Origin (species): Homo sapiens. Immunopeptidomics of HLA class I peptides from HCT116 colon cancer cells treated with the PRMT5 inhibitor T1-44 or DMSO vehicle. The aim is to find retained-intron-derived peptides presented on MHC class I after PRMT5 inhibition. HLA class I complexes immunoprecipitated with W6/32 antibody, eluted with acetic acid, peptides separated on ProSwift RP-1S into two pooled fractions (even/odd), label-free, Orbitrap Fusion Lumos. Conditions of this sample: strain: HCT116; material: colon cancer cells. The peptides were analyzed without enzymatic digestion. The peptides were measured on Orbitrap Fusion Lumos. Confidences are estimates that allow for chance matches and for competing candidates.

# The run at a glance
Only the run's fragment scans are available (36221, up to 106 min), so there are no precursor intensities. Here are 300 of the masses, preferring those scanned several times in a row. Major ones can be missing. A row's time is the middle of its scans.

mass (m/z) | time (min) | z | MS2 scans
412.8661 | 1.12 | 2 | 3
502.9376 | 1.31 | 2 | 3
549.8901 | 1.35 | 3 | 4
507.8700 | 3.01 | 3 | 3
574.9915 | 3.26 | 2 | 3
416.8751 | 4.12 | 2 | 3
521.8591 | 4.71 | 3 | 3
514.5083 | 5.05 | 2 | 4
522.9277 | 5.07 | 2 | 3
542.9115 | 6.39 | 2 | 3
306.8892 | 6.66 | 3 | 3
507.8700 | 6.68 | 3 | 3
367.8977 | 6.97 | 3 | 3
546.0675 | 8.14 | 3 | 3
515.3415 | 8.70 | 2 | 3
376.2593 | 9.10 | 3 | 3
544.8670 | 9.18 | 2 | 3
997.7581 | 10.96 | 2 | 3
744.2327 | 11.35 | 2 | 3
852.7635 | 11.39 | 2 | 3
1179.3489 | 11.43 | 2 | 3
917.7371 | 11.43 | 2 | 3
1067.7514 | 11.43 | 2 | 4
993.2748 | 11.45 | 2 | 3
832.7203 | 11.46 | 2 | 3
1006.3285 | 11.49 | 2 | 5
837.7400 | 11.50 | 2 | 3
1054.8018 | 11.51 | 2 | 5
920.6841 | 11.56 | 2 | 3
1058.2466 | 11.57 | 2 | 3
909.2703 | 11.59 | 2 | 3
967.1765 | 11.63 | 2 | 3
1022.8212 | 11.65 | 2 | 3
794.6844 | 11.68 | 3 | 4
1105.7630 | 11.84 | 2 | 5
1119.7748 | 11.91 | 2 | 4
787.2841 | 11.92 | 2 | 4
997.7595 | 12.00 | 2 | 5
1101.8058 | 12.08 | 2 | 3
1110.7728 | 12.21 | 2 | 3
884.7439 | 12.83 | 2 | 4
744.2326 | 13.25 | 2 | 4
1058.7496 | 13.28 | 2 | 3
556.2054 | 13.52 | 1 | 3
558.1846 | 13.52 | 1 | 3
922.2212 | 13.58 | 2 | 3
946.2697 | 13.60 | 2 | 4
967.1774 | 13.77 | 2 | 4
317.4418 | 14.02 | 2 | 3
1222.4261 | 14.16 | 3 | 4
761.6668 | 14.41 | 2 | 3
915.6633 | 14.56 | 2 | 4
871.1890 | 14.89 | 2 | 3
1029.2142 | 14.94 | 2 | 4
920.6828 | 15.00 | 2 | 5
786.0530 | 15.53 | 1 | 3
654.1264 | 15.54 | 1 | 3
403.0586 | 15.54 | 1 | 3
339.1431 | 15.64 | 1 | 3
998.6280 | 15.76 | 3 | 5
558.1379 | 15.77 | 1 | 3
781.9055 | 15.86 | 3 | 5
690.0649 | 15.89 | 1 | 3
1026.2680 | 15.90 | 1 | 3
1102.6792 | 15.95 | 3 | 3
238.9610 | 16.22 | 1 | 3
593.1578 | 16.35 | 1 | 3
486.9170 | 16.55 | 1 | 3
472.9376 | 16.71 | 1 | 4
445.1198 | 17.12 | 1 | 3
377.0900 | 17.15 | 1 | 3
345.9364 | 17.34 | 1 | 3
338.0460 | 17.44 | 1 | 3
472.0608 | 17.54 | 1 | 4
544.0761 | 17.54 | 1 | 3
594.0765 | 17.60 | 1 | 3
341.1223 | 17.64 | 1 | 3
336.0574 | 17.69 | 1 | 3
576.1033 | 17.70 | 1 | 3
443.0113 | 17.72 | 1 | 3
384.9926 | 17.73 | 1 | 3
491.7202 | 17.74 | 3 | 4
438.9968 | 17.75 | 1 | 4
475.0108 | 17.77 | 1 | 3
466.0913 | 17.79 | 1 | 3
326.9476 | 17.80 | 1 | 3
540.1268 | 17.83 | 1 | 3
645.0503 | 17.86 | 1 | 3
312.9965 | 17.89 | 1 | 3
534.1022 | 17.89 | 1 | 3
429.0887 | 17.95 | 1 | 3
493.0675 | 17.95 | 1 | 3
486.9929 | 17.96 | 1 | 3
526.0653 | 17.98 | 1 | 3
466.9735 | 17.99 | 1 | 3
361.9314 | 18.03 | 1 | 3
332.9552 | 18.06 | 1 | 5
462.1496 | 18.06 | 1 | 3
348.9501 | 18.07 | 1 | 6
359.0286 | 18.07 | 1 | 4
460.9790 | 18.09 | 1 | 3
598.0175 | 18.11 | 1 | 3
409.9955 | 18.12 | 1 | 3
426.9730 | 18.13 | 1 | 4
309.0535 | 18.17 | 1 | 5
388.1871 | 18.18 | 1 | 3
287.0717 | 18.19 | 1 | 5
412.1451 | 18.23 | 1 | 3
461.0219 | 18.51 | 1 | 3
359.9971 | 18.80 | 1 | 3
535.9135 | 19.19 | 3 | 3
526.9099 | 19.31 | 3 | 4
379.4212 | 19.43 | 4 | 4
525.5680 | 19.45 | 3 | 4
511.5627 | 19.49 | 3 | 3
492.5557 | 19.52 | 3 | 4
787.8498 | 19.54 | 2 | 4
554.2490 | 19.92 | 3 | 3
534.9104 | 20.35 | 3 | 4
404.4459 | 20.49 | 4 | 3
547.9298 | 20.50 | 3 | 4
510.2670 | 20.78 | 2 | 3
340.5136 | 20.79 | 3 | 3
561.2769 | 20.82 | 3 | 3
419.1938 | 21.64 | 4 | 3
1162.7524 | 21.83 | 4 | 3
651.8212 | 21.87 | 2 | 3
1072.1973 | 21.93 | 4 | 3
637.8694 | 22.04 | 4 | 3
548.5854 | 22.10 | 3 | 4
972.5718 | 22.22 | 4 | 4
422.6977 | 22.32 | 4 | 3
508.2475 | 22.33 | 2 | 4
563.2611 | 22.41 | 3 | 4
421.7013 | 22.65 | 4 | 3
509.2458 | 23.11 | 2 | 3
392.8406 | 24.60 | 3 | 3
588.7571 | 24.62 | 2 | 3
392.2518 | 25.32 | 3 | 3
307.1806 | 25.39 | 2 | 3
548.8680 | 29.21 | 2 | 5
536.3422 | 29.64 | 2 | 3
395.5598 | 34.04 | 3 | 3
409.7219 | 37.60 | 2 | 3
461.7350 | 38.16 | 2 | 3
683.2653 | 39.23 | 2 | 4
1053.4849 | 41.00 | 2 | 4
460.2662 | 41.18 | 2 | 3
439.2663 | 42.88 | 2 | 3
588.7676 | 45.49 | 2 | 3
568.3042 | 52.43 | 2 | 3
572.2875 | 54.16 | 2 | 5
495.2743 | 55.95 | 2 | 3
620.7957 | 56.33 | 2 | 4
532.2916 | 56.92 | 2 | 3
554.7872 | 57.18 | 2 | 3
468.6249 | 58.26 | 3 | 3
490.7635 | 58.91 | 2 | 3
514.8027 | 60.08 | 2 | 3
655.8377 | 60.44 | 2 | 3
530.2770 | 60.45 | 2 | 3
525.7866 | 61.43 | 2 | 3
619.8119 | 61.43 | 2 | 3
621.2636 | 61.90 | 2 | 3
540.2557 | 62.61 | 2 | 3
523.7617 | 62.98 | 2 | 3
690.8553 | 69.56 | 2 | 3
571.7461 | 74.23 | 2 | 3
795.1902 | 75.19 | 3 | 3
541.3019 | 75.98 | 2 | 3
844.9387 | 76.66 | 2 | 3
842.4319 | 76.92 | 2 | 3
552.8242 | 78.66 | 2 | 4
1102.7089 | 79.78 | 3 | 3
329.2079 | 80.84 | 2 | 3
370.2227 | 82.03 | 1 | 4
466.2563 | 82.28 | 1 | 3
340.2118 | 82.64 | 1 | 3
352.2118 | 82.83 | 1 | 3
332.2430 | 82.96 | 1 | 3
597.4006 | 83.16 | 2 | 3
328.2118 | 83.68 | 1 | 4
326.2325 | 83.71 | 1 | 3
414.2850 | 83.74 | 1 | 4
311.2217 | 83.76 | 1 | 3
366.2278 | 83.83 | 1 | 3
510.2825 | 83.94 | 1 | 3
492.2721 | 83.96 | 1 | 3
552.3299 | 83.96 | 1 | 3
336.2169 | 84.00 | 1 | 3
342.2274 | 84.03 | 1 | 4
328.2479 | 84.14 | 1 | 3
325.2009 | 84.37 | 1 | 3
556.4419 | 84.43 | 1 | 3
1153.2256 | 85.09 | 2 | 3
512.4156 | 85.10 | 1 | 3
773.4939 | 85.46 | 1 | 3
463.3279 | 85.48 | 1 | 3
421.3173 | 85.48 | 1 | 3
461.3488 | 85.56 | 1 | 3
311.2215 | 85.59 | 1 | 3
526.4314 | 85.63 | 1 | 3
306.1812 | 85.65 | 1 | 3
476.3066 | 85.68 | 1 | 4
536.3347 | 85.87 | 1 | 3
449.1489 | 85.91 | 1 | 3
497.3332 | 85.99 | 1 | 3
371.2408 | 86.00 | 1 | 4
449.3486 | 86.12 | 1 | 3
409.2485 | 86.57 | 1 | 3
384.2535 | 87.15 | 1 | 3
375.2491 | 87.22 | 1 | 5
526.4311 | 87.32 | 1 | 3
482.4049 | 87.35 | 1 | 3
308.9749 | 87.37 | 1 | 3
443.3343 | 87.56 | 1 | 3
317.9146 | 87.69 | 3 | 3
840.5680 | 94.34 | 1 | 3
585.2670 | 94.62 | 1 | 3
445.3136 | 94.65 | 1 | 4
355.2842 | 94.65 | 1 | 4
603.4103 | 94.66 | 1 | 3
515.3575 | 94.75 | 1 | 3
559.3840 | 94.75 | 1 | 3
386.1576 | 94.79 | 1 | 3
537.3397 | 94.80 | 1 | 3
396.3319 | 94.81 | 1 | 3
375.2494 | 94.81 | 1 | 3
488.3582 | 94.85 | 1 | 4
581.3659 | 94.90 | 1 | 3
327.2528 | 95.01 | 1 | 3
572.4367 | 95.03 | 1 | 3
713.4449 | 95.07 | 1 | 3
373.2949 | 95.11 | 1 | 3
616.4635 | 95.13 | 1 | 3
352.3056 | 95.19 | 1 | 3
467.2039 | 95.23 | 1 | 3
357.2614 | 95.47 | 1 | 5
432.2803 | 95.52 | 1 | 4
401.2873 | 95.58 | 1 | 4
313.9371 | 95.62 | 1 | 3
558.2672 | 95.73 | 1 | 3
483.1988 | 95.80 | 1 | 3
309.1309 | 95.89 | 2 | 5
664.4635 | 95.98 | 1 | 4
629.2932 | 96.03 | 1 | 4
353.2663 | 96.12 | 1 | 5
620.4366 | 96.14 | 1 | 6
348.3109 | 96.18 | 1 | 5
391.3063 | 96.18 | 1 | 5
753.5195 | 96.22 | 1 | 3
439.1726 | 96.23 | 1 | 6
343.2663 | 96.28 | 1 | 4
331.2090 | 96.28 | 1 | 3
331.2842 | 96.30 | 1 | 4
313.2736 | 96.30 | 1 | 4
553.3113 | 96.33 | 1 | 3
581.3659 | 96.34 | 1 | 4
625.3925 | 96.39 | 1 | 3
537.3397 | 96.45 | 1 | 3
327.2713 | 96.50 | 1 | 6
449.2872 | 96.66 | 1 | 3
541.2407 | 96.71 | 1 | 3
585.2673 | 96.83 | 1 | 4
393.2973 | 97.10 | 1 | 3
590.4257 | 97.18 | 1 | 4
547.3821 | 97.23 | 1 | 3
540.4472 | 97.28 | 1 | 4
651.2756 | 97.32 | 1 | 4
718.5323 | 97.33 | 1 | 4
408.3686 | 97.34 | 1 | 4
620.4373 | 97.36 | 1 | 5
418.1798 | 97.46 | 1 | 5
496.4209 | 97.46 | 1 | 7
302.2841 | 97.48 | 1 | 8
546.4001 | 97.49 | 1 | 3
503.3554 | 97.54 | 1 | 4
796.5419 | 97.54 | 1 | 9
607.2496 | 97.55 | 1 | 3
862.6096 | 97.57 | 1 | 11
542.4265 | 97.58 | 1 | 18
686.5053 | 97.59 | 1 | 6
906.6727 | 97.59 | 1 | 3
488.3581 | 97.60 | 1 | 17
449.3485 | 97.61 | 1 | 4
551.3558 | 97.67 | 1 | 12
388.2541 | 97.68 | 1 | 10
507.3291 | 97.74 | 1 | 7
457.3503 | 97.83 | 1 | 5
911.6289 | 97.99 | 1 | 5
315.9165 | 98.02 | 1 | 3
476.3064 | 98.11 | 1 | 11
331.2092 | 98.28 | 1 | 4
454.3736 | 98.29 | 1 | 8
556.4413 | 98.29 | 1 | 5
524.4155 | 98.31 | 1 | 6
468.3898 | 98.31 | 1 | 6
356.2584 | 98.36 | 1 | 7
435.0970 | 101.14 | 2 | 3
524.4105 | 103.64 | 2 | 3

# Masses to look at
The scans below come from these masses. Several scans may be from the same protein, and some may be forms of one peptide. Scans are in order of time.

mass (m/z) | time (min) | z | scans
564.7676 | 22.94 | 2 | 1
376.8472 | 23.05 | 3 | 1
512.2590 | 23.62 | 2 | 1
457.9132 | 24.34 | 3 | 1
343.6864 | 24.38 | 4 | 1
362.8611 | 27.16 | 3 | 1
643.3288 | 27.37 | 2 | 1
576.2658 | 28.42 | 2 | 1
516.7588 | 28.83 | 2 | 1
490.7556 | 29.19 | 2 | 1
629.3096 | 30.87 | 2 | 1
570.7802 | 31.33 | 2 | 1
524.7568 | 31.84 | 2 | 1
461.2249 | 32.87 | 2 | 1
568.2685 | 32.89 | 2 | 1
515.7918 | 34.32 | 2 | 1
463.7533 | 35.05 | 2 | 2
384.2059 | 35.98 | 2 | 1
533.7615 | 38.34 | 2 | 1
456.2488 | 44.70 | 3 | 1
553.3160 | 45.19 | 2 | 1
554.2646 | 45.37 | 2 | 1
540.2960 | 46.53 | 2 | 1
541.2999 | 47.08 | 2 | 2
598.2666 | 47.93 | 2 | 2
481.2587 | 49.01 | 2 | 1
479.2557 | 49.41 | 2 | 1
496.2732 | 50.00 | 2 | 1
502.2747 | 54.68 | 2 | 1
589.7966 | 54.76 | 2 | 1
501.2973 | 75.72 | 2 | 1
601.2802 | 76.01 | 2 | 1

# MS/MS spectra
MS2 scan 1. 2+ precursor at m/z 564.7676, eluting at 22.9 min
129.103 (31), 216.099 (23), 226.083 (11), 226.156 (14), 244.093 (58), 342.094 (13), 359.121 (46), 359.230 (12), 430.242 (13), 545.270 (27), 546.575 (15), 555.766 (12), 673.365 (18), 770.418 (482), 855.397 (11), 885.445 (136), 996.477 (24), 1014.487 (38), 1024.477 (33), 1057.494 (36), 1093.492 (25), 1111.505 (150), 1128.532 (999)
Marked peaks:
y4	430.242
y5 +D	545.270
y6 +K	673.365
y7 +P	770.418
y8 +D	885.445
y9 +E	1014.487
b2 +NE	244.093
b3 +D	359.121
b7	855.397
y9-H2O	996.477
b2-H2O	226.083
b3-NH3	342.094
a2	216.099
p-H2O^2	555.766
p	1128.532
int(PK)	226.156
Match: NEDPKDRPSA
Confidence: 99%
Alternative assignments: none

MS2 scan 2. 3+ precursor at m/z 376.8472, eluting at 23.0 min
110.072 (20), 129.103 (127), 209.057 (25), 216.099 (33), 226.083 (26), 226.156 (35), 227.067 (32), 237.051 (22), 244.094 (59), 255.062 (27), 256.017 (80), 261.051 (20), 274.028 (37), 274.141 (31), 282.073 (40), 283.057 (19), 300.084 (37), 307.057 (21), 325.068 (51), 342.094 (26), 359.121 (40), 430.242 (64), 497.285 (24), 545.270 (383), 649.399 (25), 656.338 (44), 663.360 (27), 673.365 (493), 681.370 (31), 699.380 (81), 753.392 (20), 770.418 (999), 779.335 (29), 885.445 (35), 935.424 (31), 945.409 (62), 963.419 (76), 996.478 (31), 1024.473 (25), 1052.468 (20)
Same neutral mass as scan 1, at another charge and at about the same time. Shared peaks include that scan's b2, b3, y4, y5, y6, y7 and y8.
Marked peaks:
y3 +PSA	274.141
y4 +R	430.242
y5 +D	545.270
y6 +K	673.365
y7 +P	770.418
y8 +D	885.445
b2 +NE	244.094
b3 +D	359.121
y6-NH3	656.338
y7-NH3	753.392
y9-H2O	996.478
b2-H2O	226.083
b2-NH3	227.067
b3-NH3	342.094
b8-NH3	935.424
a2	216.099
int(PK)	226.156
int(PKDR)	497.285
int(PKDRPS)	681.370
Match: NEDPKDRPSA
Confidence: 99%
Alternative assignments: none

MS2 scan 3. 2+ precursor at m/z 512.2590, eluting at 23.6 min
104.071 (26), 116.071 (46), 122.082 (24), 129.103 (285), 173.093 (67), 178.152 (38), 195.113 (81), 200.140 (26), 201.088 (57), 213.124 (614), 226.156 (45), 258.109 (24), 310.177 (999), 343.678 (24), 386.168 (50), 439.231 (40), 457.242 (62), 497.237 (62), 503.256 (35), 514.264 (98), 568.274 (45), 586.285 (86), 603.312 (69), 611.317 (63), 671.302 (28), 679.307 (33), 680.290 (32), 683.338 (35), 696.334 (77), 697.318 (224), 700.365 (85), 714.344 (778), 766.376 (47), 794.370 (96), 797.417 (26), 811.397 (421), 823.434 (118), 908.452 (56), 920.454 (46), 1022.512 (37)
Marked peaks:
y1 +P	116.071
y2 +P	213.124
y3 +P	310.177
y7	823.434
b2 +AE	201.088
b4 +KQ	457.242
b5 +E	586.285
b6 +Q	714.344
b7 +P	811.397
b8 +P	908.452
y2-H2O	195.113
b4-H2O	439.231
b5-H2O	568.274
b6-H2O	696.334
b6-NH3	697.318
b7-NH3	794.370
a2	173.093
p-H2O^2	503.256
int(QE)	258.109
int(QEQ)	386.168
int(KQEQ)	514.264
Match: AEKQEQPPP
Confidence: 99%
Alternative assignments: none

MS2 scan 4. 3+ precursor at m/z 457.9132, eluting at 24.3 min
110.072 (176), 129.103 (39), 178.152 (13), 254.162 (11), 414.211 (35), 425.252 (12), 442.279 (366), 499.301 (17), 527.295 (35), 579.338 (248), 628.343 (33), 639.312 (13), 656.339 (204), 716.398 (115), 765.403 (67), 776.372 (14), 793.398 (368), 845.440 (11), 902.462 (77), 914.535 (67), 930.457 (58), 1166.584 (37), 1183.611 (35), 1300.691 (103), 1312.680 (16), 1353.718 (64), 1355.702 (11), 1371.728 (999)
Marked peaks:
y4	442.279
y5 +H	579.338
y6 +H	716.398
y7 +E	845.440
b3 +REQ	414.211
b4 +I	527.295
b5 +E	656.339
b6 +H	793.398
b7 +H	930.457
b9 +PR	1183.611
y4-NH3	425.252
b5-NH3	639.312
b6-NH3	776.372
b9-NH3	1166.584
a4	499.301
a5	628.343
a6	765.403
a7	902.462
p	1371.728
int(PR)	254.162
H immonium	110.072
Match: REQIEHHPRVA
Confidence: 99%
Alternative assignments: none

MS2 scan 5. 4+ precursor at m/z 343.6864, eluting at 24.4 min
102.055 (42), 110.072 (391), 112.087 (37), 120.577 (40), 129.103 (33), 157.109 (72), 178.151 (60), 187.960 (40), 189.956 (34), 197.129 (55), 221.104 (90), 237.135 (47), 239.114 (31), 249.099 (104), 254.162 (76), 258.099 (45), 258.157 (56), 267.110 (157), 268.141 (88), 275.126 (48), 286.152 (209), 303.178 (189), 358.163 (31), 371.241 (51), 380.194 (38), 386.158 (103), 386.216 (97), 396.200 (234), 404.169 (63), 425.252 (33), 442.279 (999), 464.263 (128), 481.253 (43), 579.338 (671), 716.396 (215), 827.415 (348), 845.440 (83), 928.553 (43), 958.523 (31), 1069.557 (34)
The same neutral mass as scan 4, at another charge and at about the same time. The peaks in common include that scan's y4, y5, y6 and y7.
Marked peaks:
y4	442.279
y5 +H	579.338
y6 +H	716.396
y7 +E	845.440
y8 +I	958.523
b2 +RE	286.152
y4-NH3	425.252
y9-NH3	1069.557
b2-H2O	268.141
b3-H2O	396.200
a2	258.157
a3	386.216
int(EH-CO)	239.114
int(EH-H2O)	249.099
int(PR)	254.162
int(EH)	267.110
int(HH)	275.126
int(IEH)	380.194
int(EHH-H2O)	386.158
int(EHH)	404.169
E immonium	102.055
H immonium	110.072
R-NH3 immonium	112.087
Match: REQIEHHPRVA
Confidence: 99%
Alternative assignments: none

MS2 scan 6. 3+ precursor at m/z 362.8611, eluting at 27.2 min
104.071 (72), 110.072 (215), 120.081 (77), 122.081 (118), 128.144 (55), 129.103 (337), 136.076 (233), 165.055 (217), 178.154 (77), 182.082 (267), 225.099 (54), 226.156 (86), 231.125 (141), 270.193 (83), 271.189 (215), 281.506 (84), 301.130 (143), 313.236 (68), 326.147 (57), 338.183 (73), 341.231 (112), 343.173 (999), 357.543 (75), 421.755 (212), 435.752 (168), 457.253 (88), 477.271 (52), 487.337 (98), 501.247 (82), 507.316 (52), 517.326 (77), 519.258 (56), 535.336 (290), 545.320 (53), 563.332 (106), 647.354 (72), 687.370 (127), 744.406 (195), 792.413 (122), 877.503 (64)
Marked peaks:
y1 +Y	182.082
y4 +HSL	519.258
y5 +K	647.354
y6 +P	744.406
b3 +RAD	343.173
b7	792.413
y4-H2O	501.247
b3-NH3	326.147
b6-H2O	687.370
int(HS)	225.099
int(PK)	226.156
int(HSL)	338.183
int(PKHSL)	563.332
H immonium	110.072
Y immonium	136.076
Match: RADPKHSLY
Confidence: 99%
Alternative assignments: none

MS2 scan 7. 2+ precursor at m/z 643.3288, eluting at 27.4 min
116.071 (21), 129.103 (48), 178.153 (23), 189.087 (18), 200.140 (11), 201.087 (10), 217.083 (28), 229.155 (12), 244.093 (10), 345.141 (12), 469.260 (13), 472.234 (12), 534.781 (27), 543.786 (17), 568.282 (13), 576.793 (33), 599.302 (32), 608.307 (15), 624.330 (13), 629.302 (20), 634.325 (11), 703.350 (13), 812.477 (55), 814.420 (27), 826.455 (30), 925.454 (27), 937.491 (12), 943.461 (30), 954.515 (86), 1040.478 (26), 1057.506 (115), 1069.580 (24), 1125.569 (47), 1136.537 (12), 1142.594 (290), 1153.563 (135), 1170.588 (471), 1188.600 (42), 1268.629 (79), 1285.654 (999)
Marked peaks:
y1 +P	116.071
y2 +L	229.155
y9	1069.580
b2 +SE	217.083
b3 +Q	345.141
b5 +QR	629.302
b7 +GK	814.420
b8 +E	943.461
b9 +N	1057.506
b10 +L	1170.588
b8-H2O	925.454
b9-NH3	1040.478
b10-NH3	1153.563
b10-H2O^2	576.793
a2	189.087
a10	1142.594
p-H2O^2	634.325
p	1285.654
Match: SEQQRGKENLP
Confidence: 99%
Alternative assignments: none

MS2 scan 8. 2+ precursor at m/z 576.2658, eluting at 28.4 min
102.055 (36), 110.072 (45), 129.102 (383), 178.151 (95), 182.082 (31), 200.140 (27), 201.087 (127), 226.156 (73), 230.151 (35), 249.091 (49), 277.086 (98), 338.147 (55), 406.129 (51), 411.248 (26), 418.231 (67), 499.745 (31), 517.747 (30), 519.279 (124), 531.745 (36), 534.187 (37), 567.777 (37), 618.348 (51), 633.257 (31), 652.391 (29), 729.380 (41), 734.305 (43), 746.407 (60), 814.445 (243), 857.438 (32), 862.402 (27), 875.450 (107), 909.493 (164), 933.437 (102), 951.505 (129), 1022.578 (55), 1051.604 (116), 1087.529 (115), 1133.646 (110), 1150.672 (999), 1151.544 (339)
Marked peaks:
y4	418.231
y5 +T	519.279
y6 +V	618.348
y7 +Q	746.407
y8 +E	875.450
b2 +M(ox)E	277.086
b3 +E	406.129
b4 +Q	534.187
b5 +V	633.257
b6 +T	734.305
b7 +K	862.402
b8 +A	933.437
b9^2 +E	531.745
y2-H2O	201.087
y7-NH3	729.380
y8-H2O	857.438
a2	249.091
E immonium	102.055
Match: M(ox)EEQVTKAEA
Confidence: 99%
Alternative assignments: none

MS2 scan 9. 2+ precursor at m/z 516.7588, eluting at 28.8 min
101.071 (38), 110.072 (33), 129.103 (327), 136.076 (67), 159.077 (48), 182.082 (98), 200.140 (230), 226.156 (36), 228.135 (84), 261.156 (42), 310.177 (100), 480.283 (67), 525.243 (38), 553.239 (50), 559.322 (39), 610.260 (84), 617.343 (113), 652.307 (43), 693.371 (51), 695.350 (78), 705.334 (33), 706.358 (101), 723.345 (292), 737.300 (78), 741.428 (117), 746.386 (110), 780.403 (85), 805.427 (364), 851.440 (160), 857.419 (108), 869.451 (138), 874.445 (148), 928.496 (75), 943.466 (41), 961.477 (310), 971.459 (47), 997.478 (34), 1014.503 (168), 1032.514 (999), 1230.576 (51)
Marked peaks:
y1 +Y	182.082
y2 +K	310.177
y4 +GL	480.283
y5 +H	617.343
y6 +E	746.386
y7 +Q	874.445
y8 +S	961.477
b2 +AS	159.077
b5 +QEH	553.239
b6 +G	610.260
b7 +L	723.345
b8 +K	851.440
y7-NH3	857.419
y8-H2O	943.466
b7-H2O	705.334
a5	525.243
a7	695.350
p	1032.514
Q immonium	101.071
H immonium	110.072
Y immonium	136.076
Match: ASQEHGLKY
Confidence: 99%
Alternative assignments: none

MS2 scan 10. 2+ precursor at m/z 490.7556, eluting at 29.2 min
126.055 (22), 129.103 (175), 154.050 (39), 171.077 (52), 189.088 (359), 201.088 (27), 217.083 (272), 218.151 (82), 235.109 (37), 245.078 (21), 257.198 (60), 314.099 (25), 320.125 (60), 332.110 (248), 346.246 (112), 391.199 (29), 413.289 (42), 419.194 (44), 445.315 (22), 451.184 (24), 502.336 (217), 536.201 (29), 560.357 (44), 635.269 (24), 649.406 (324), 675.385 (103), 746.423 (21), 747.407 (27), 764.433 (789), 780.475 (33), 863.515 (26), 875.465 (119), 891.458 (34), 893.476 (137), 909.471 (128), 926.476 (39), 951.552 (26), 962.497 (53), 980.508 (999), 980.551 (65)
Marked peaks:
y2 +KA	218.151
y3 +K	346.246
y4 +V	445.315
y5 +G	502.336
y6 +F	649.406
y7 +D	764.433
y8 +E	893.476
b2 +SE	217.083
b3 +D	332.110
b5 +FG	536.201
b6 +V	635.269
b8 +KK	891.458
y7-H2O	746.423
y7-NH3	747.407
y8-H2O	875.465
b3-H2O	314.099
a2	189.088
p	980.508
int(ED)	245.078
int(KK)	257.198
int(DFG)	320.125
int(GVKK)	413.289
int(DFGV)	419.194
Match: SEDFGVKKA
Confidence: 99%
Alternative assignments: none

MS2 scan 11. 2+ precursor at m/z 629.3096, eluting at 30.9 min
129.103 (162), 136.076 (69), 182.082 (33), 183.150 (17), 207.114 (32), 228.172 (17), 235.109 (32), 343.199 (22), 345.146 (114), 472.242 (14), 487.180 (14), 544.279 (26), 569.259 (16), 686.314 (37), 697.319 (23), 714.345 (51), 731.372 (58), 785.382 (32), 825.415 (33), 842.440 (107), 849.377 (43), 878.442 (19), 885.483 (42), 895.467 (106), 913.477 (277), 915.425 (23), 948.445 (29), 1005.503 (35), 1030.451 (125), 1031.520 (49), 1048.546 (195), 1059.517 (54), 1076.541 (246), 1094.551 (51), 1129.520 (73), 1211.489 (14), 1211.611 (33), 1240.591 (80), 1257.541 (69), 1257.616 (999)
Marked peaks:
y1 +Y	182.082
y2 +Y	345.146
y4 +KA	544.279
y7 +ENQ	915.425
y8 +D	1030.451
y9 +V	1129.520
b2 +KV	228.172
b3 +D	343.199
b4 +E	472.242
b6 +NQ	714.345
b7 +K	842.440
b8 +A	913.477
b9 +Y	1076.541
b5-NH3	569.259
b6-NH3	697.319
b7-NH3	825.415
b8-H2O	895.467
b9-NH3	1059.517
a8	885.483
a9	1048.546
p	1257.616
int(AY-CO)	207.114
int(AY)	235.109
int(DENQ)	487.180
Y immonium	136.076
Match: KVDENQKAYY
Confidence: 99%
Alternative assignments: none

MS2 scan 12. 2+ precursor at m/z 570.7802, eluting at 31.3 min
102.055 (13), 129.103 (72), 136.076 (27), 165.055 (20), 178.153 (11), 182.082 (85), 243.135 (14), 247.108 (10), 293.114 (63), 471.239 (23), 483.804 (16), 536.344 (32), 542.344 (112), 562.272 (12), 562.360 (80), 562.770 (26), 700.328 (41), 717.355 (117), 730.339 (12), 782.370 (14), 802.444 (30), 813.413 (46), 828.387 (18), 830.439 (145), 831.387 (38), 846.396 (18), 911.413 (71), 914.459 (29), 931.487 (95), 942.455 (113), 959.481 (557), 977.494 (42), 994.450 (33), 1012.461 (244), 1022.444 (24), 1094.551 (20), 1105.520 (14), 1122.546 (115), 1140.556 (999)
Marked peaks:
y1 +Y	182.082
y6	782.370
y7 +E	911.413
y8 +T	1012.461
b6	717.355
b7 +L	830.439
b8 +E	959.481
y2-H2O	293.114
y8-H2O	994.450
b6-NH3	700.328
b7-NH3	813.413
b8-NH3	942.455
b8-H2O^2	471.239
a7	802.444
a8	931.487
p-NH3^2	562.272
p	1140.556
int(LE)	243.135
E immonium	102.055
Y immonium	136.076
Match: KTERSDLEY
Confidence: 99%
Alternative assignments: none

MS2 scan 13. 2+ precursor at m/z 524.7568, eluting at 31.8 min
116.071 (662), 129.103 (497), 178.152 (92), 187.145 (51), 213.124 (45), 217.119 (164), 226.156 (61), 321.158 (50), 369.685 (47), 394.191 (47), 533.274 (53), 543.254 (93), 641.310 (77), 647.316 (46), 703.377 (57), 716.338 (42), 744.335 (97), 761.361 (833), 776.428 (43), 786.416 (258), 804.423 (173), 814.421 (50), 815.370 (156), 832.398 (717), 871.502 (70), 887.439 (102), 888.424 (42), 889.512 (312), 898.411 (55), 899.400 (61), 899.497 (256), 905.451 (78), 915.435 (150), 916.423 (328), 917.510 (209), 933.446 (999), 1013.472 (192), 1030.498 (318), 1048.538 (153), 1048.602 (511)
Marked peaks:
y1 +P	116.071
y2 +T	217.119
b4	533.274
b5 +N	647.316
b6 +N	761.361
b7 +A	832.398
b8 +T	933.446
b6-NH3	744.335
b7-NH3	815.370
b8-H2O	915.435
b8-NH3	916.423
a8	905.451
Match: KEQFNNATP
Confidence: 99%
Alternative assignments: none

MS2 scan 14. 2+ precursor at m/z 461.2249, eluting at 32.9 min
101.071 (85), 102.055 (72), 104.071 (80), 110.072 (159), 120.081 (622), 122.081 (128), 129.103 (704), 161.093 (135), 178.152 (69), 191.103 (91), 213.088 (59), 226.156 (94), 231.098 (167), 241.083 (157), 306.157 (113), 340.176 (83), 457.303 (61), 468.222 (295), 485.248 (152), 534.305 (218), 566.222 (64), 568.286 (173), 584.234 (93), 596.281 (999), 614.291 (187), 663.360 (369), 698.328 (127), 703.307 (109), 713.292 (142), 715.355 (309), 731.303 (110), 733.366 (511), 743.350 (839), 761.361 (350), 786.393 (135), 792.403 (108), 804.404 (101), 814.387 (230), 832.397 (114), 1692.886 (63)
Marked peaks:
y2 +AA	161.093
y6	663.360
y7 +E	792.403
b5	614.291
b6 +F	761.361
b7 +A	832.397
b2-H2O	241.083
b4-H2O	468.222
b5-H2O	596.281
b6-H2O	743.350
b7-H2O	814.387
a1	102.055
a2	231.098
a6	733.366
a7	804.404
int(EARQ)	485.248
Q immonium	101.071
F immonium	120.081
Match: EEARQFAA
Confidence: 99%
Alternative assignments: none

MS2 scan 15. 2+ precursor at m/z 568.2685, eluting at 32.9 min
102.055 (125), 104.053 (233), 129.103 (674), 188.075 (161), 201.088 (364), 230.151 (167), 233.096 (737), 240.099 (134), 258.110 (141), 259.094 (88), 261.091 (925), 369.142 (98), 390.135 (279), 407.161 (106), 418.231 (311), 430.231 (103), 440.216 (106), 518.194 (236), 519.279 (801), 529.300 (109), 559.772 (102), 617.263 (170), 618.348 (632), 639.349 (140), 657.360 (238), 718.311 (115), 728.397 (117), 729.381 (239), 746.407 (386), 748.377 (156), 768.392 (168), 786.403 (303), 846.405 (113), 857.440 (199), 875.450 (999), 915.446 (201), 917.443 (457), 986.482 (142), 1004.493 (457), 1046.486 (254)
Against scan 8, this peptide measures about 15.99 Da lighter. The peaks in common include that scan's y4, y5, y6, y7 and y8. Shifted by that mass: scan 8's b2 to 261.091, b3 to 390.135, b4 to 518.194, b5 to 617.263, b6 to 718.311.
Marked peaks:
y4	418.231
y5 +T	519.279
y6 +V	618.348
y7 +Q	746.407
y8 +E	875.450
y9 +E	1004.493
b2 +ME	261.091
b3 +E	390.135
b4 +Q	518.194
b5 +V	617.263
b6 +T	718.311
b7 +K	846.405
b8 +A	917.443
b9 +E	1046.486
y2-H2O	201.088
y7-H2O	728.397
y7-NH3	729.381
y8-H2O	857.440
y9-H2O	986.482
a2	233.096
int(TK)	230.151
int(EQ-H2O)	240.099
int(EQ)	258.110
int(EE)	259.094
int(TKAE)	430.231
E immonium	102.055
M immonium	104.053
Match: MEEQVTKAEA
Confidence: 99%
Alternative assignments: none

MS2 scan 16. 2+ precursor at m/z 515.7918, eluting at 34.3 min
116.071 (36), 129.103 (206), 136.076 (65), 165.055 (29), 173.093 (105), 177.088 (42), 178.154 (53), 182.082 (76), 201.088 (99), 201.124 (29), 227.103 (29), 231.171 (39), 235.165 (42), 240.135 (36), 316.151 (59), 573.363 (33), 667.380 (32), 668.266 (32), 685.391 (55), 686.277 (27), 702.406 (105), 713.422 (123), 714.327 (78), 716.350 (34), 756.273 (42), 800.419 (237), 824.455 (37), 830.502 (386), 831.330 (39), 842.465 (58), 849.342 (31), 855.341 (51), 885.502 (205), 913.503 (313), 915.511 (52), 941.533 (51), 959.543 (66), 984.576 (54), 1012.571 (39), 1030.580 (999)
Marked peaks:
y2 +LV	231.171
y5 +KVD	573.363
y6 +E	702.406
y7 +K	830.502
y8 +E	959.543
b2 +AE	201.088
b6	685.391
b7 +D	800.419
b8 +L	913.503
y8-H2O	941.533
b6-H2O	667.380
a2	173.093
a8	885.502
p	1030.580
Match: AEKEKVDLV
Confidence: 99%
Alternative assignments: none

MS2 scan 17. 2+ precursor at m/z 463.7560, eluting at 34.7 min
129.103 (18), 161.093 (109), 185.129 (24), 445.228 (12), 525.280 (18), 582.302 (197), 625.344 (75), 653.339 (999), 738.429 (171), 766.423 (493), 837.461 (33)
Marked peaks:
y2 +AA	161.093
b5	525.280
b6 +G	582.302
b7 +A	653.339
b8 +L	766.423
b9 +A	837.461
a7	625.344
a8	738.429
int(AL)	185.129
Match: REAPAGALAA
Confidence: 90%
Alternative assignments: RNVPDALAA (prob. 5%)

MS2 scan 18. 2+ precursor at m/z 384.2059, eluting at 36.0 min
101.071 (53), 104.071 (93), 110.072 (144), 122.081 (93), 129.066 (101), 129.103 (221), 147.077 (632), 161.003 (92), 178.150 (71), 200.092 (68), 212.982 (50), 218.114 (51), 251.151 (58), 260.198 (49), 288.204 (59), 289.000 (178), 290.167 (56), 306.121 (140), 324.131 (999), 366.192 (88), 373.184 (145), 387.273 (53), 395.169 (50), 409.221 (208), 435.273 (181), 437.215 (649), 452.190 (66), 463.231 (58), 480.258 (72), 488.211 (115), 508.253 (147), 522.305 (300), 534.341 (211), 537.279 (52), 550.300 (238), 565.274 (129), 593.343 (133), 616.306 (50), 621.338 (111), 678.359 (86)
Marked peaks:
y2 +GA	147.077
y3 +A	218.114
b3 +GEH	324.131
b4 +I	437.215
b5 +I	550.300
b6 +A	621.338
b7 +G	678.359
y2-H2O	129.066
b3-H2O	306.121
a4	409.221
a5	522.305
a6	593.343
int(HI)	251.151
int(HIIA)	435.273
H immonium	110.072
Match: GEHIIAGA
Confidence: 99%
Alternative assignments: none

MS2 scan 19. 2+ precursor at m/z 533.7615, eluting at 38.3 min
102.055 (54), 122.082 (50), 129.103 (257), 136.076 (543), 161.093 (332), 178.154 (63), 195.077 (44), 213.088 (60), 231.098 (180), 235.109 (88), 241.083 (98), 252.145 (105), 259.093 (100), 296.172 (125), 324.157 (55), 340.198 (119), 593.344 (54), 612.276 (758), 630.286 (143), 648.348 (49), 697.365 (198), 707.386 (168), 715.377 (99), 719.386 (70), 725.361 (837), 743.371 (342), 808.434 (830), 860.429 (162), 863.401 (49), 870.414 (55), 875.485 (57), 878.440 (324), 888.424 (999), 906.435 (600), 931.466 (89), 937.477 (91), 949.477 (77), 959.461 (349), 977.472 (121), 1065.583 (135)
Marked peaks:
y2 +AA	161.093
y3 +Y	324.157
y5 +RL	593.344
y6 +N	707.386
y7 +T	808.434
y8 +E	937.477
b2 +EE	259.093
b5 +TNR	630.286
b6 +L	743.371
b7 +Y	906.435
b8 +A	977.472
b2-H2O	241.083
b5-H2O	612.276
b6-H2O	725.361
b7-H2O	888.424
b8-H2O	959.461
a1	102.055
a2	231.098
a6	715.377
a7	878.440
a8	949.477
int(YA)	235.109
Y immonium	136.076
Match: EETNRLYAA
Confidence: 99%
Alternative assignments: none

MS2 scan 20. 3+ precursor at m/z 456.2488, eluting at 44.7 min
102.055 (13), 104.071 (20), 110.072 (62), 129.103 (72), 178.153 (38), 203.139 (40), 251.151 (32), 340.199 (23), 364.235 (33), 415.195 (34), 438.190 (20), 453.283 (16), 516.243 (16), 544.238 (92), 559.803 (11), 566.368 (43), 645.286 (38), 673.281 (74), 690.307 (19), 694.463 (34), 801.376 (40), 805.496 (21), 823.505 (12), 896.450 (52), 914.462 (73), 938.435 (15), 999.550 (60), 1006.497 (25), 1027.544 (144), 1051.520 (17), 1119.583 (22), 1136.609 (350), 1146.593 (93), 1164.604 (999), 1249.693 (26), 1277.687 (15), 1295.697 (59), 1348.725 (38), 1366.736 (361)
Marked peaks:
y2 +LA	203.139
y3 +H	340.199
y4 +L	453.283
y5 +L	566.368
y6 +K	694.463
y7 +E	823.505
b3 +REE	415.195
b4 +E	544.238
b5 +E	673.281
b6 +K	801.376
b7 +L	914.462
b8 +L	1027.544
b9 +H	1164.604
b10 +L	1277.687
y7-H2O	805.496
b7-H2O	896.450
b9-H2O	1146.593
a4	516.243
a5	645.286
a8	999.550
a9	1136.609
a10	1249.693
p	1366.736
int(LH)	251.151
int(LLH)	364.235
E immonium	102.055
H immonium	110.072
Match: REEEEKLLHLA
Confidence: 99%
Alternative assignments: none

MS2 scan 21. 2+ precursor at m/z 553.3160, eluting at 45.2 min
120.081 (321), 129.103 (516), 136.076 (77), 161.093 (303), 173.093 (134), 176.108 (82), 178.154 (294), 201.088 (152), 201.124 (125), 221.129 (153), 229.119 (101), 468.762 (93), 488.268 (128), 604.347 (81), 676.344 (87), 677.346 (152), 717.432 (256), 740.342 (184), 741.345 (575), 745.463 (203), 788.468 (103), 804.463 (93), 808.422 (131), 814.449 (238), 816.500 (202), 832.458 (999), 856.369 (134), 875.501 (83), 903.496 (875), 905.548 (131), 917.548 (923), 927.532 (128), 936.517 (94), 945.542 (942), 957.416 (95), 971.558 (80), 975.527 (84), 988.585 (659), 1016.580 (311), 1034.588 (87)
Marked peaks:
y2 +AA	161.093
y8	905.548
y9 +E	1034.588
b2 +AE	201.088
b5 +KKF	604.347
b6 +I	717.432
b7 +D	832.458
b8 +I	945.542
b9 +A	1016.580
b7-H2O	814.449
b8-H2O	927.532
a2	173.093
a7	804.463
a8	917.548
a9	988.585
F immonium	120.081
Match: AEKKFIDIAA
Confidence: 99%
Alternative assignments: none

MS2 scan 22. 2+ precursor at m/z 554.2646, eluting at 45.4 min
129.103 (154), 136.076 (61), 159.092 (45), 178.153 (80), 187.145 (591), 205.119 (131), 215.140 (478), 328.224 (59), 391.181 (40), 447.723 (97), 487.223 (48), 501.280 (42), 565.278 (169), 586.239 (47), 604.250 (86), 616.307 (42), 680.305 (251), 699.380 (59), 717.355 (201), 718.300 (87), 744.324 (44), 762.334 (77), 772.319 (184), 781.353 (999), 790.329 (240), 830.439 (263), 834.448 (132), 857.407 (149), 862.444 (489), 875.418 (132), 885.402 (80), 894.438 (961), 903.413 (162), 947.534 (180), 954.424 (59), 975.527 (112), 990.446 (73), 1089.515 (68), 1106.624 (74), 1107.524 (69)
Marked peaks:
y2 +SV	205.119
b5	604.250
b6 +W	790.329
b7 +I	903.413
b8 +S	990.446
b5-H2O	586.239
b6-H2O	772.319
b7-H2O	885.402
a6	762.334
a7	875.418
p	1107.524
W immonium	159.092
Match: EEAHHWISV
Confidence: 90%
Alternative assignments: none
Likely also present: TLITDGM(ox)RSV [z=2] - b2 215.140, b3 328.224, y5 565.278, y6 680.305, y7 781.353, y8 894.438

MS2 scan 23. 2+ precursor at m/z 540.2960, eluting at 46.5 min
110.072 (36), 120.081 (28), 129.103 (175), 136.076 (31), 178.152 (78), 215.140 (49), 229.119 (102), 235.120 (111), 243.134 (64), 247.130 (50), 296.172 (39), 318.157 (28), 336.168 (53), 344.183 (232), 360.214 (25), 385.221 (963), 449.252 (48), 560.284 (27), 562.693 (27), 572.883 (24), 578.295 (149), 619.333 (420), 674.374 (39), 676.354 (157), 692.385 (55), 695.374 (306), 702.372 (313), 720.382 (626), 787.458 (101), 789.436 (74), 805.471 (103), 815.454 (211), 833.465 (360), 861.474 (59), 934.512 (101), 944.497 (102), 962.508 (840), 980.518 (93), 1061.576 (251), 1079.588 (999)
Marked peaks:
y2 +EV	247.130
y3 +L	360.214
y6 +PHT	695.374
b3 +RLD	385.221
b5 +PH	619.333
b6 +T	720.382
b7 +L	833.465
b8 +E	962.508
y2-H2O	229.119
b6-H2O	702.372
b7-H2O	815.454
b8-H2O	944.497
a6	692.385
a7	805.471
a8	934.512
p	1079.588
int(TL)	215.140
int(PH)	235.120
int(LE)	243.134
int(PHT-H2O)	318.157
int(PHT)	336.168
int(TLE)	344.183
int(PHTL)	449.252
int(PHTLE)	578.295
H immonium	110.072
Match: RLDPHTLEV
Confidence: 99%
Alternative assignments: none

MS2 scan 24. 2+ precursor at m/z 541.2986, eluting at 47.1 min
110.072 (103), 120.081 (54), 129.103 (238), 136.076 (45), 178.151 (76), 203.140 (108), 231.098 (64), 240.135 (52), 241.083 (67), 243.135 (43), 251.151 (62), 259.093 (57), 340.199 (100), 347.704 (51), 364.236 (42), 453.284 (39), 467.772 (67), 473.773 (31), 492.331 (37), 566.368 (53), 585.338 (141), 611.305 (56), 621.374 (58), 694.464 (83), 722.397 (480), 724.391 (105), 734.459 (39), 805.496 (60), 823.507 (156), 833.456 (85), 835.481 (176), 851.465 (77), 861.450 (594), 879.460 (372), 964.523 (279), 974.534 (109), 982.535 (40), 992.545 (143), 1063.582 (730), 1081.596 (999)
Relative to scan 20, this peptide measures about 285.14 Da lighter. The peaks in common include that scan's y2, y3, y4, y5, y6 and y7. Moved by the same mass: scan 20's b4 to 259.093 (b2 here), b9 to 879.460 (b7 here), b10 to 992.545 (b8 here).
Marked peaks:
y2 +LA	203.140
y3 +H	340.199
y4 +L	453.284
y5 +L	566.368
y6 +K	694.464
y7 +E	823.507
b2 +EE	259.093
b7	879.460
b8 +L	992.545
y7-H2O	805.496
y8-H2O^2	467.772
b2-H2O	241.083
b5-H2O	611.305
b6-H2O	724.391
b7-H2O	861.450
b8-H2O	974.534
a2	231.098
a7	851.465
p	1081.596
int(LLH)	364.236
int(KLLH)	492.331
H immonium	110.072
Match: EEEKLLHLA
Confidence: 99%
Alternative assignments: none

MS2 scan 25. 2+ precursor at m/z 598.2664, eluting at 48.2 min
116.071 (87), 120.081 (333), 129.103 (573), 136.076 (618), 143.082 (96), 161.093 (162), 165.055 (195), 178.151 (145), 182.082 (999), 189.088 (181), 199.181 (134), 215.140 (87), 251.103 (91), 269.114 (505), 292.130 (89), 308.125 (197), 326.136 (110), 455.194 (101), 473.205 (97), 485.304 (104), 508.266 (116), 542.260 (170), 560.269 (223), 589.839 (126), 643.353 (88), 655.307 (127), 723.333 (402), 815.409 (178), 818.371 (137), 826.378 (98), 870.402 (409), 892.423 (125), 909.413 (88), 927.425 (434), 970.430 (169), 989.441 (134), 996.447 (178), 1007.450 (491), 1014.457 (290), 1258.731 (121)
Marked peaks:
y1 +Y	182.082
y2 +S	269.114
y3 +G	326.136
y4 +F	473.205
y7 +KQY	892.423
y8 +D	1007.450
b2 +ST	189.088
b5 +DKQ	560.269
b6 +Y	723.333
b7 +F	870.402
b8 +G	927.425
b9 +S	1014.457
y2-H2O	251.103
y3-H2O	308.125
y4-H2O	455.194
y8-H2O	989.441
b5-H2O	542.260
b8-H2O	909.413
b9-H2O	996.447
a2	161.093
int(QY)	292.130
F immonium	120.081
Y immonium	136.076
Match: STDKQYFGSY
Confidence: 99%
Alternative assignments: none

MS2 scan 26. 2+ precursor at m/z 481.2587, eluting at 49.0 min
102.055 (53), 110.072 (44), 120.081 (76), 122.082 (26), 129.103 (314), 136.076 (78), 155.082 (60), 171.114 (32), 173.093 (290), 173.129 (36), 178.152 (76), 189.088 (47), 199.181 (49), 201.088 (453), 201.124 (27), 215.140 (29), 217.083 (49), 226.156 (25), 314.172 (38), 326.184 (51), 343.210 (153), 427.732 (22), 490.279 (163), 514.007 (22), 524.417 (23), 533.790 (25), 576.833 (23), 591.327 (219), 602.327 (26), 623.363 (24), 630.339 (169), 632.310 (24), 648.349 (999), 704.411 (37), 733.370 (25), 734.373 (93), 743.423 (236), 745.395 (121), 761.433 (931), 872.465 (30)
Marked peaks:
y3 +PRA	343.210
y4 +F	490.279
y5 +T	591.327
y6 +G	648.349
y7 +L	761.433
b2 +AE	201.088
b3 +L	314.172
b8	872.465
y3-NH3	326.184
y6-H2O	630.339
y7-H2O	743.423
b8-H2O^2	427.732
a2	173.093
int(LG)	171.114
E immonium	102.055
F immonium	120.081
Match: AELGTFPRA
Confidence: 99%
Alternative assignments: none

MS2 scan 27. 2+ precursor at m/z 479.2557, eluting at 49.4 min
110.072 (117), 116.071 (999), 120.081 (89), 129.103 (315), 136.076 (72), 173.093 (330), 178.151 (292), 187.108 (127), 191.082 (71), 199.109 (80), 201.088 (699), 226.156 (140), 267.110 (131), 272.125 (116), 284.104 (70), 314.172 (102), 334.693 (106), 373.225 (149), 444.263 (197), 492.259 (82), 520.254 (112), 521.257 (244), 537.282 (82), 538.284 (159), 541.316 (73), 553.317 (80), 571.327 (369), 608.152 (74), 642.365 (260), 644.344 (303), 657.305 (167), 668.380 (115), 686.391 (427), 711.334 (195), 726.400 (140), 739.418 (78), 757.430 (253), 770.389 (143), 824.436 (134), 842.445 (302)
Marked peaks:
y1 +P	116.071
y3 +PT	314.172
y6 +PKF	686.391
y7 +A	757.430
b2 +AE	201.088
b3 +A	272.125
b6 +PKF	644.344
b8 +PT	842.445
y2-H2O	199.109
y5-H2O	571.327
y6-H2O	668.380
y6-H2O^2	334.693
y7-H2O	739.418
b8-H2O	824.436
a2	173.093
int(PK)	226.156
int(PKF)	373.225
int(APKF)	444.263
F immonium	120.081
Match: AEAPKFPTP
Confidence: 99%
Alternative assignments: none

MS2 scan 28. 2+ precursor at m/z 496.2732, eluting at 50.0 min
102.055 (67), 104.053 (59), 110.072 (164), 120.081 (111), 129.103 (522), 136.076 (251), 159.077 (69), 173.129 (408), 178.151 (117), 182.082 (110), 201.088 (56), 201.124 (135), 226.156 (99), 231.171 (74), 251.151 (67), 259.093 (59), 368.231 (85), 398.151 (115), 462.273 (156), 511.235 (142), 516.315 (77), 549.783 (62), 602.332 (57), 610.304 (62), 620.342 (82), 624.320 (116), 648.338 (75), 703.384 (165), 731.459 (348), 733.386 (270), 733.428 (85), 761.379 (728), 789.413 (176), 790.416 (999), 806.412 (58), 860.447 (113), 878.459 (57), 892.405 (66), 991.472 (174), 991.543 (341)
Marked peaks:
y2 +VL	231.171
y3 +H	368.231
y6 +HLI	731.459
b3 +MEH	398.151
b4 +L	511.235
b5 +I	624.320
b6 +H	761.379
b7 +V	860.447
a6	733.386
p	991.543
E immonium	102.055
M immonium	104.053
H immonium	110.072
Match: MEHLIHVL
Confidence: 99%
Alternative assignments: none

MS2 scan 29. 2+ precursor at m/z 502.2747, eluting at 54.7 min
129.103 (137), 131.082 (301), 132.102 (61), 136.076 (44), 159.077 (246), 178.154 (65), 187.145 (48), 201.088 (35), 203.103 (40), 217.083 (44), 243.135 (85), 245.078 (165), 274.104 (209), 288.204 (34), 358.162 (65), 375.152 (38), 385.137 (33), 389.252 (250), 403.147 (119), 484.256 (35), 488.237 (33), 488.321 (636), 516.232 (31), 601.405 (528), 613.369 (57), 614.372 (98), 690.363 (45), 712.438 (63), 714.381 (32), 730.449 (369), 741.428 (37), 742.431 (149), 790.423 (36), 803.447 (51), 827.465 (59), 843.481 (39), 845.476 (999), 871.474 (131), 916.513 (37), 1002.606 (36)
Marked peaks:
y1 +I	132.102
y2 +R	288.204
y3 +T	389.252
y4 +V	488.321
y5 +L	601.405
y6 +E	730.449
y7 +D	845.476
y8 +A	916.513
b2 +SA	159.077
b3 +D	274.104
b4 +E	403.147
b5 +L	516.232
y6-H2O	712.438
y7-H2O	827.465
b4-H2O	385.137
a2	131.082
a4	375.152
a5	488.237
int(DE-CO)	217.083
int(EL)	243.135
int(DE)	245.078
int(DEL)	358.162
Match: SADELVTRI
Confidence: 99%
Alternative assignments: none

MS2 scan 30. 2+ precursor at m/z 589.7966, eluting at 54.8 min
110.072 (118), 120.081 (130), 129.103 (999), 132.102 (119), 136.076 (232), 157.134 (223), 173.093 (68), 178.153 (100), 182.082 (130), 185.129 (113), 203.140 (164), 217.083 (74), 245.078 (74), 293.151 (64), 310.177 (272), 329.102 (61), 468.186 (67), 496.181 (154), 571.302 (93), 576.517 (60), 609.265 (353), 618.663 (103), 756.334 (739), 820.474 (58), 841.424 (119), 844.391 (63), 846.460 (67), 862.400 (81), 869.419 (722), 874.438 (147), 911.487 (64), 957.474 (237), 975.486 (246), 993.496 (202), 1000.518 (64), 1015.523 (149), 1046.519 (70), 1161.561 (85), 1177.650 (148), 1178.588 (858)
Marked peaks:
y1 +Y	182.082
y2 +K	310.177
y6	820.474
b2 +DE	245.078
b4 +NH	496.181
b5 +L	609.265
b6 +F	756.334
b7 +I	869.419
y2-NH3	293.151
a2	217.083
a4	468.186
a7	841.424
p	1178.588
H immonium	110.072
F immonium	120.081
Y immonium	136.076
Match: DENHLFIKY
Confidence: 99%
Alternative assignments: none

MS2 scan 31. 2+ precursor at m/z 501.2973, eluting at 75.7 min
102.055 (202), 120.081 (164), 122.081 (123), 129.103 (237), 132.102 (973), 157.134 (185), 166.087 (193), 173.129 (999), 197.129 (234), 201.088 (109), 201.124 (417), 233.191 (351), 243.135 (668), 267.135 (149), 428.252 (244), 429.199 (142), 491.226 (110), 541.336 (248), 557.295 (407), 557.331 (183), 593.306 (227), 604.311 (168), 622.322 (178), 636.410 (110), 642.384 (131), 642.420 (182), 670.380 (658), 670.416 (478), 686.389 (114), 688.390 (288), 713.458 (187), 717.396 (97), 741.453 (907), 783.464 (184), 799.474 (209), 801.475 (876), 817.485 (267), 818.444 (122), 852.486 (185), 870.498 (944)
Marked peaks:
y1 +I	132.102
y6	688.390
y7 +L	801.475
b2 +SL	201.124
b5 +LKD	557.331
b6 +L	670.416
b7 +A	741.453
b8 +E	870.498
y2-H2O	243.135
y6-H2O	670.380
y7-H2O	783.464
b8-H2O	852.486
a2	173.129
a6	642.420
a7	713.458
int(AE)	201.088
int(KDLA)	428.252
int(DLAE)	429.199
E immonium	102.055
Match: SLLKDLAEI
Confidence: 99%
Alternative assignments: none

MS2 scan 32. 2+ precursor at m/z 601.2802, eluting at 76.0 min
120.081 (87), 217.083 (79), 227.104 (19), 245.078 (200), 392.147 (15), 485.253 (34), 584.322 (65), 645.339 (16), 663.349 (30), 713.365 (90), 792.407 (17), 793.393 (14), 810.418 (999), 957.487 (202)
Marked peaks:
y3 +YRF	485.253
y4 +V	584.322
y5 +E	713.365
y6 +P	810.418
y7 +F	957.487
b2 +DE	245.078
b3 +F	392.147
y6-H2O	792.407
y6-NH3	793.393
a2	217.083
int(PE)	227.104
int(PEVYR)	645.339
F immonium	120.081
Match: DEFPEVYRF
Confidence: 99%
Alternative assignments: none

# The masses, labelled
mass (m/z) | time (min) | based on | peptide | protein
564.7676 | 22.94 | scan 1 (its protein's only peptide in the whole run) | NEDPKDRPSA | PBK (rests on one peptide)
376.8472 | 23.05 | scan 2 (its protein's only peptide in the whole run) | NEDPKDRPSA | PBK (rests on one peptide)
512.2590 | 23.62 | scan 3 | AEKQEQPPP | PRR7
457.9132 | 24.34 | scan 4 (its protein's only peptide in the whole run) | REQIEHHPRVA | KIF15 (rests on one peptide)
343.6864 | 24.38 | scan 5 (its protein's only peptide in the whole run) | REQIEHHPRVA | KIF15 (rests on one peptide)
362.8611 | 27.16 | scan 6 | RADPKHSLY | TUBE1
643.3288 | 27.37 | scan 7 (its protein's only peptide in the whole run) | SEQQRGKENLP | MTMR2 (rests on one peptide)
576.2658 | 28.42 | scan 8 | M(ox)EEQVTKAEA | BLOC1S4
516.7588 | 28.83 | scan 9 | ASQEHGLKY | MRPL20
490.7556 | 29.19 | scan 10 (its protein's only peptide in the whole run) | SEDFGVKKA | ANKRD10 (rests on one peptide)
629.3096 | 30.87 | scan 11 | KVDENQKAYY | ABCC1
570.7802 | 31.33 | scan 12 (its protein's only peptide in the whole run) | KTERSDLEY | CIT (rests on one peptide)
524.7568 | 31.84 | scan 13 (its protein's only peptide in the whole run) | KEQFNNATP | TMEM39A (rests on one peptide)
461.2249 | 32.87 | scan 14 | EEARQFAA | UBXN4
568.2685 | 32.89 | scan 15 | MEEQVTKAEA | BLOC1S4
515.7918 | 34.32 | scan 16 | AEKEKVDLV | ETFB
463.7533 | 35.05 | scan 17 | REAPAGALAA | DHPS
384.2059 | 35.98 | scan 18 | GEHIIAGA | EEF2
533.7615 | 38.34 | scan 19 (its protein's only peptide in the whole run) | EETNRLYAA | CUL4B (rests on one peptide)
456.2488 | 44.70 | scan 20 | REEEEKLLHLA | CDC5L
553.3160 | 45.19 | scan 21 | AEKKFIDIAA | DNAJC3
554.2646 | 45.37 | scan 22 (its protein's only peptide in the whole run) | EEAHHWISV | OR51B5 (rests on one peptide)
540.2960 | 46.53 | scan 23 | RLDPHTLEV | OLFM2
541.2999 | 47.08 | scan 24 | EEEKLLHLA | CDC5L
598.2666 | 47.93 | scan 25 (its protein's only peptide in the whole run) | STDKQYFGSY | IGSF3 (rests on one peptide)
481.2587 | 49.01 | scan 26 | AELGTFPRA | BLOC1S4
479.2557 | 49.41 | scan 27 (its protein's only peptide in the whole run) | AEAPKFPTP | SPATA20 (rests on one peptide)
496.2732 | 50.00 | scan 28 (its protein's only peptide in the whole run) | MEHLIHVL | USO1 (rests on one peptide)
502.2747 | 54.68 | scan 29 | SADELVTRI | UBXN4
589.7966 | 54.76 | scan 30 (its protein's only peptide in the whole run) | DENHLFIKY | DET1 (rests on one peptide)
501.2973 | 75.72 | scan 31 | SLLKDLAEI | KIF5B
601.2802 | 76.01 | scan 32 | DEFPEVYRF | TUBE1

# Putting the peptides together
- Scans 6 and 32: 2 peptides of Tubulin epsilon chain (TUBE1, Q9UJT0). These scans cover residues 165-173 and 335-343 of its 475 residues.
- Scans 8, 15 and 26: 2 peptides of Biogenesis of lysosome-related organelles complex 1 subunit 4 (BLOC1S4, Q9NUP1). These scans cover residues 152-169 of its 217 residues.
- Scans 14 and 29: 2 peptides of UBX domain-containing protein 4 (UBXN4, Q92575). These scans cover residues 98-106 and 343-350 of its 508 residues.
- Scans 20 and 24: 2 peptides of Cell division cycle 5-like protein (CDC5L, Q99459). These scans cover residues 65-75 of its 802 residues.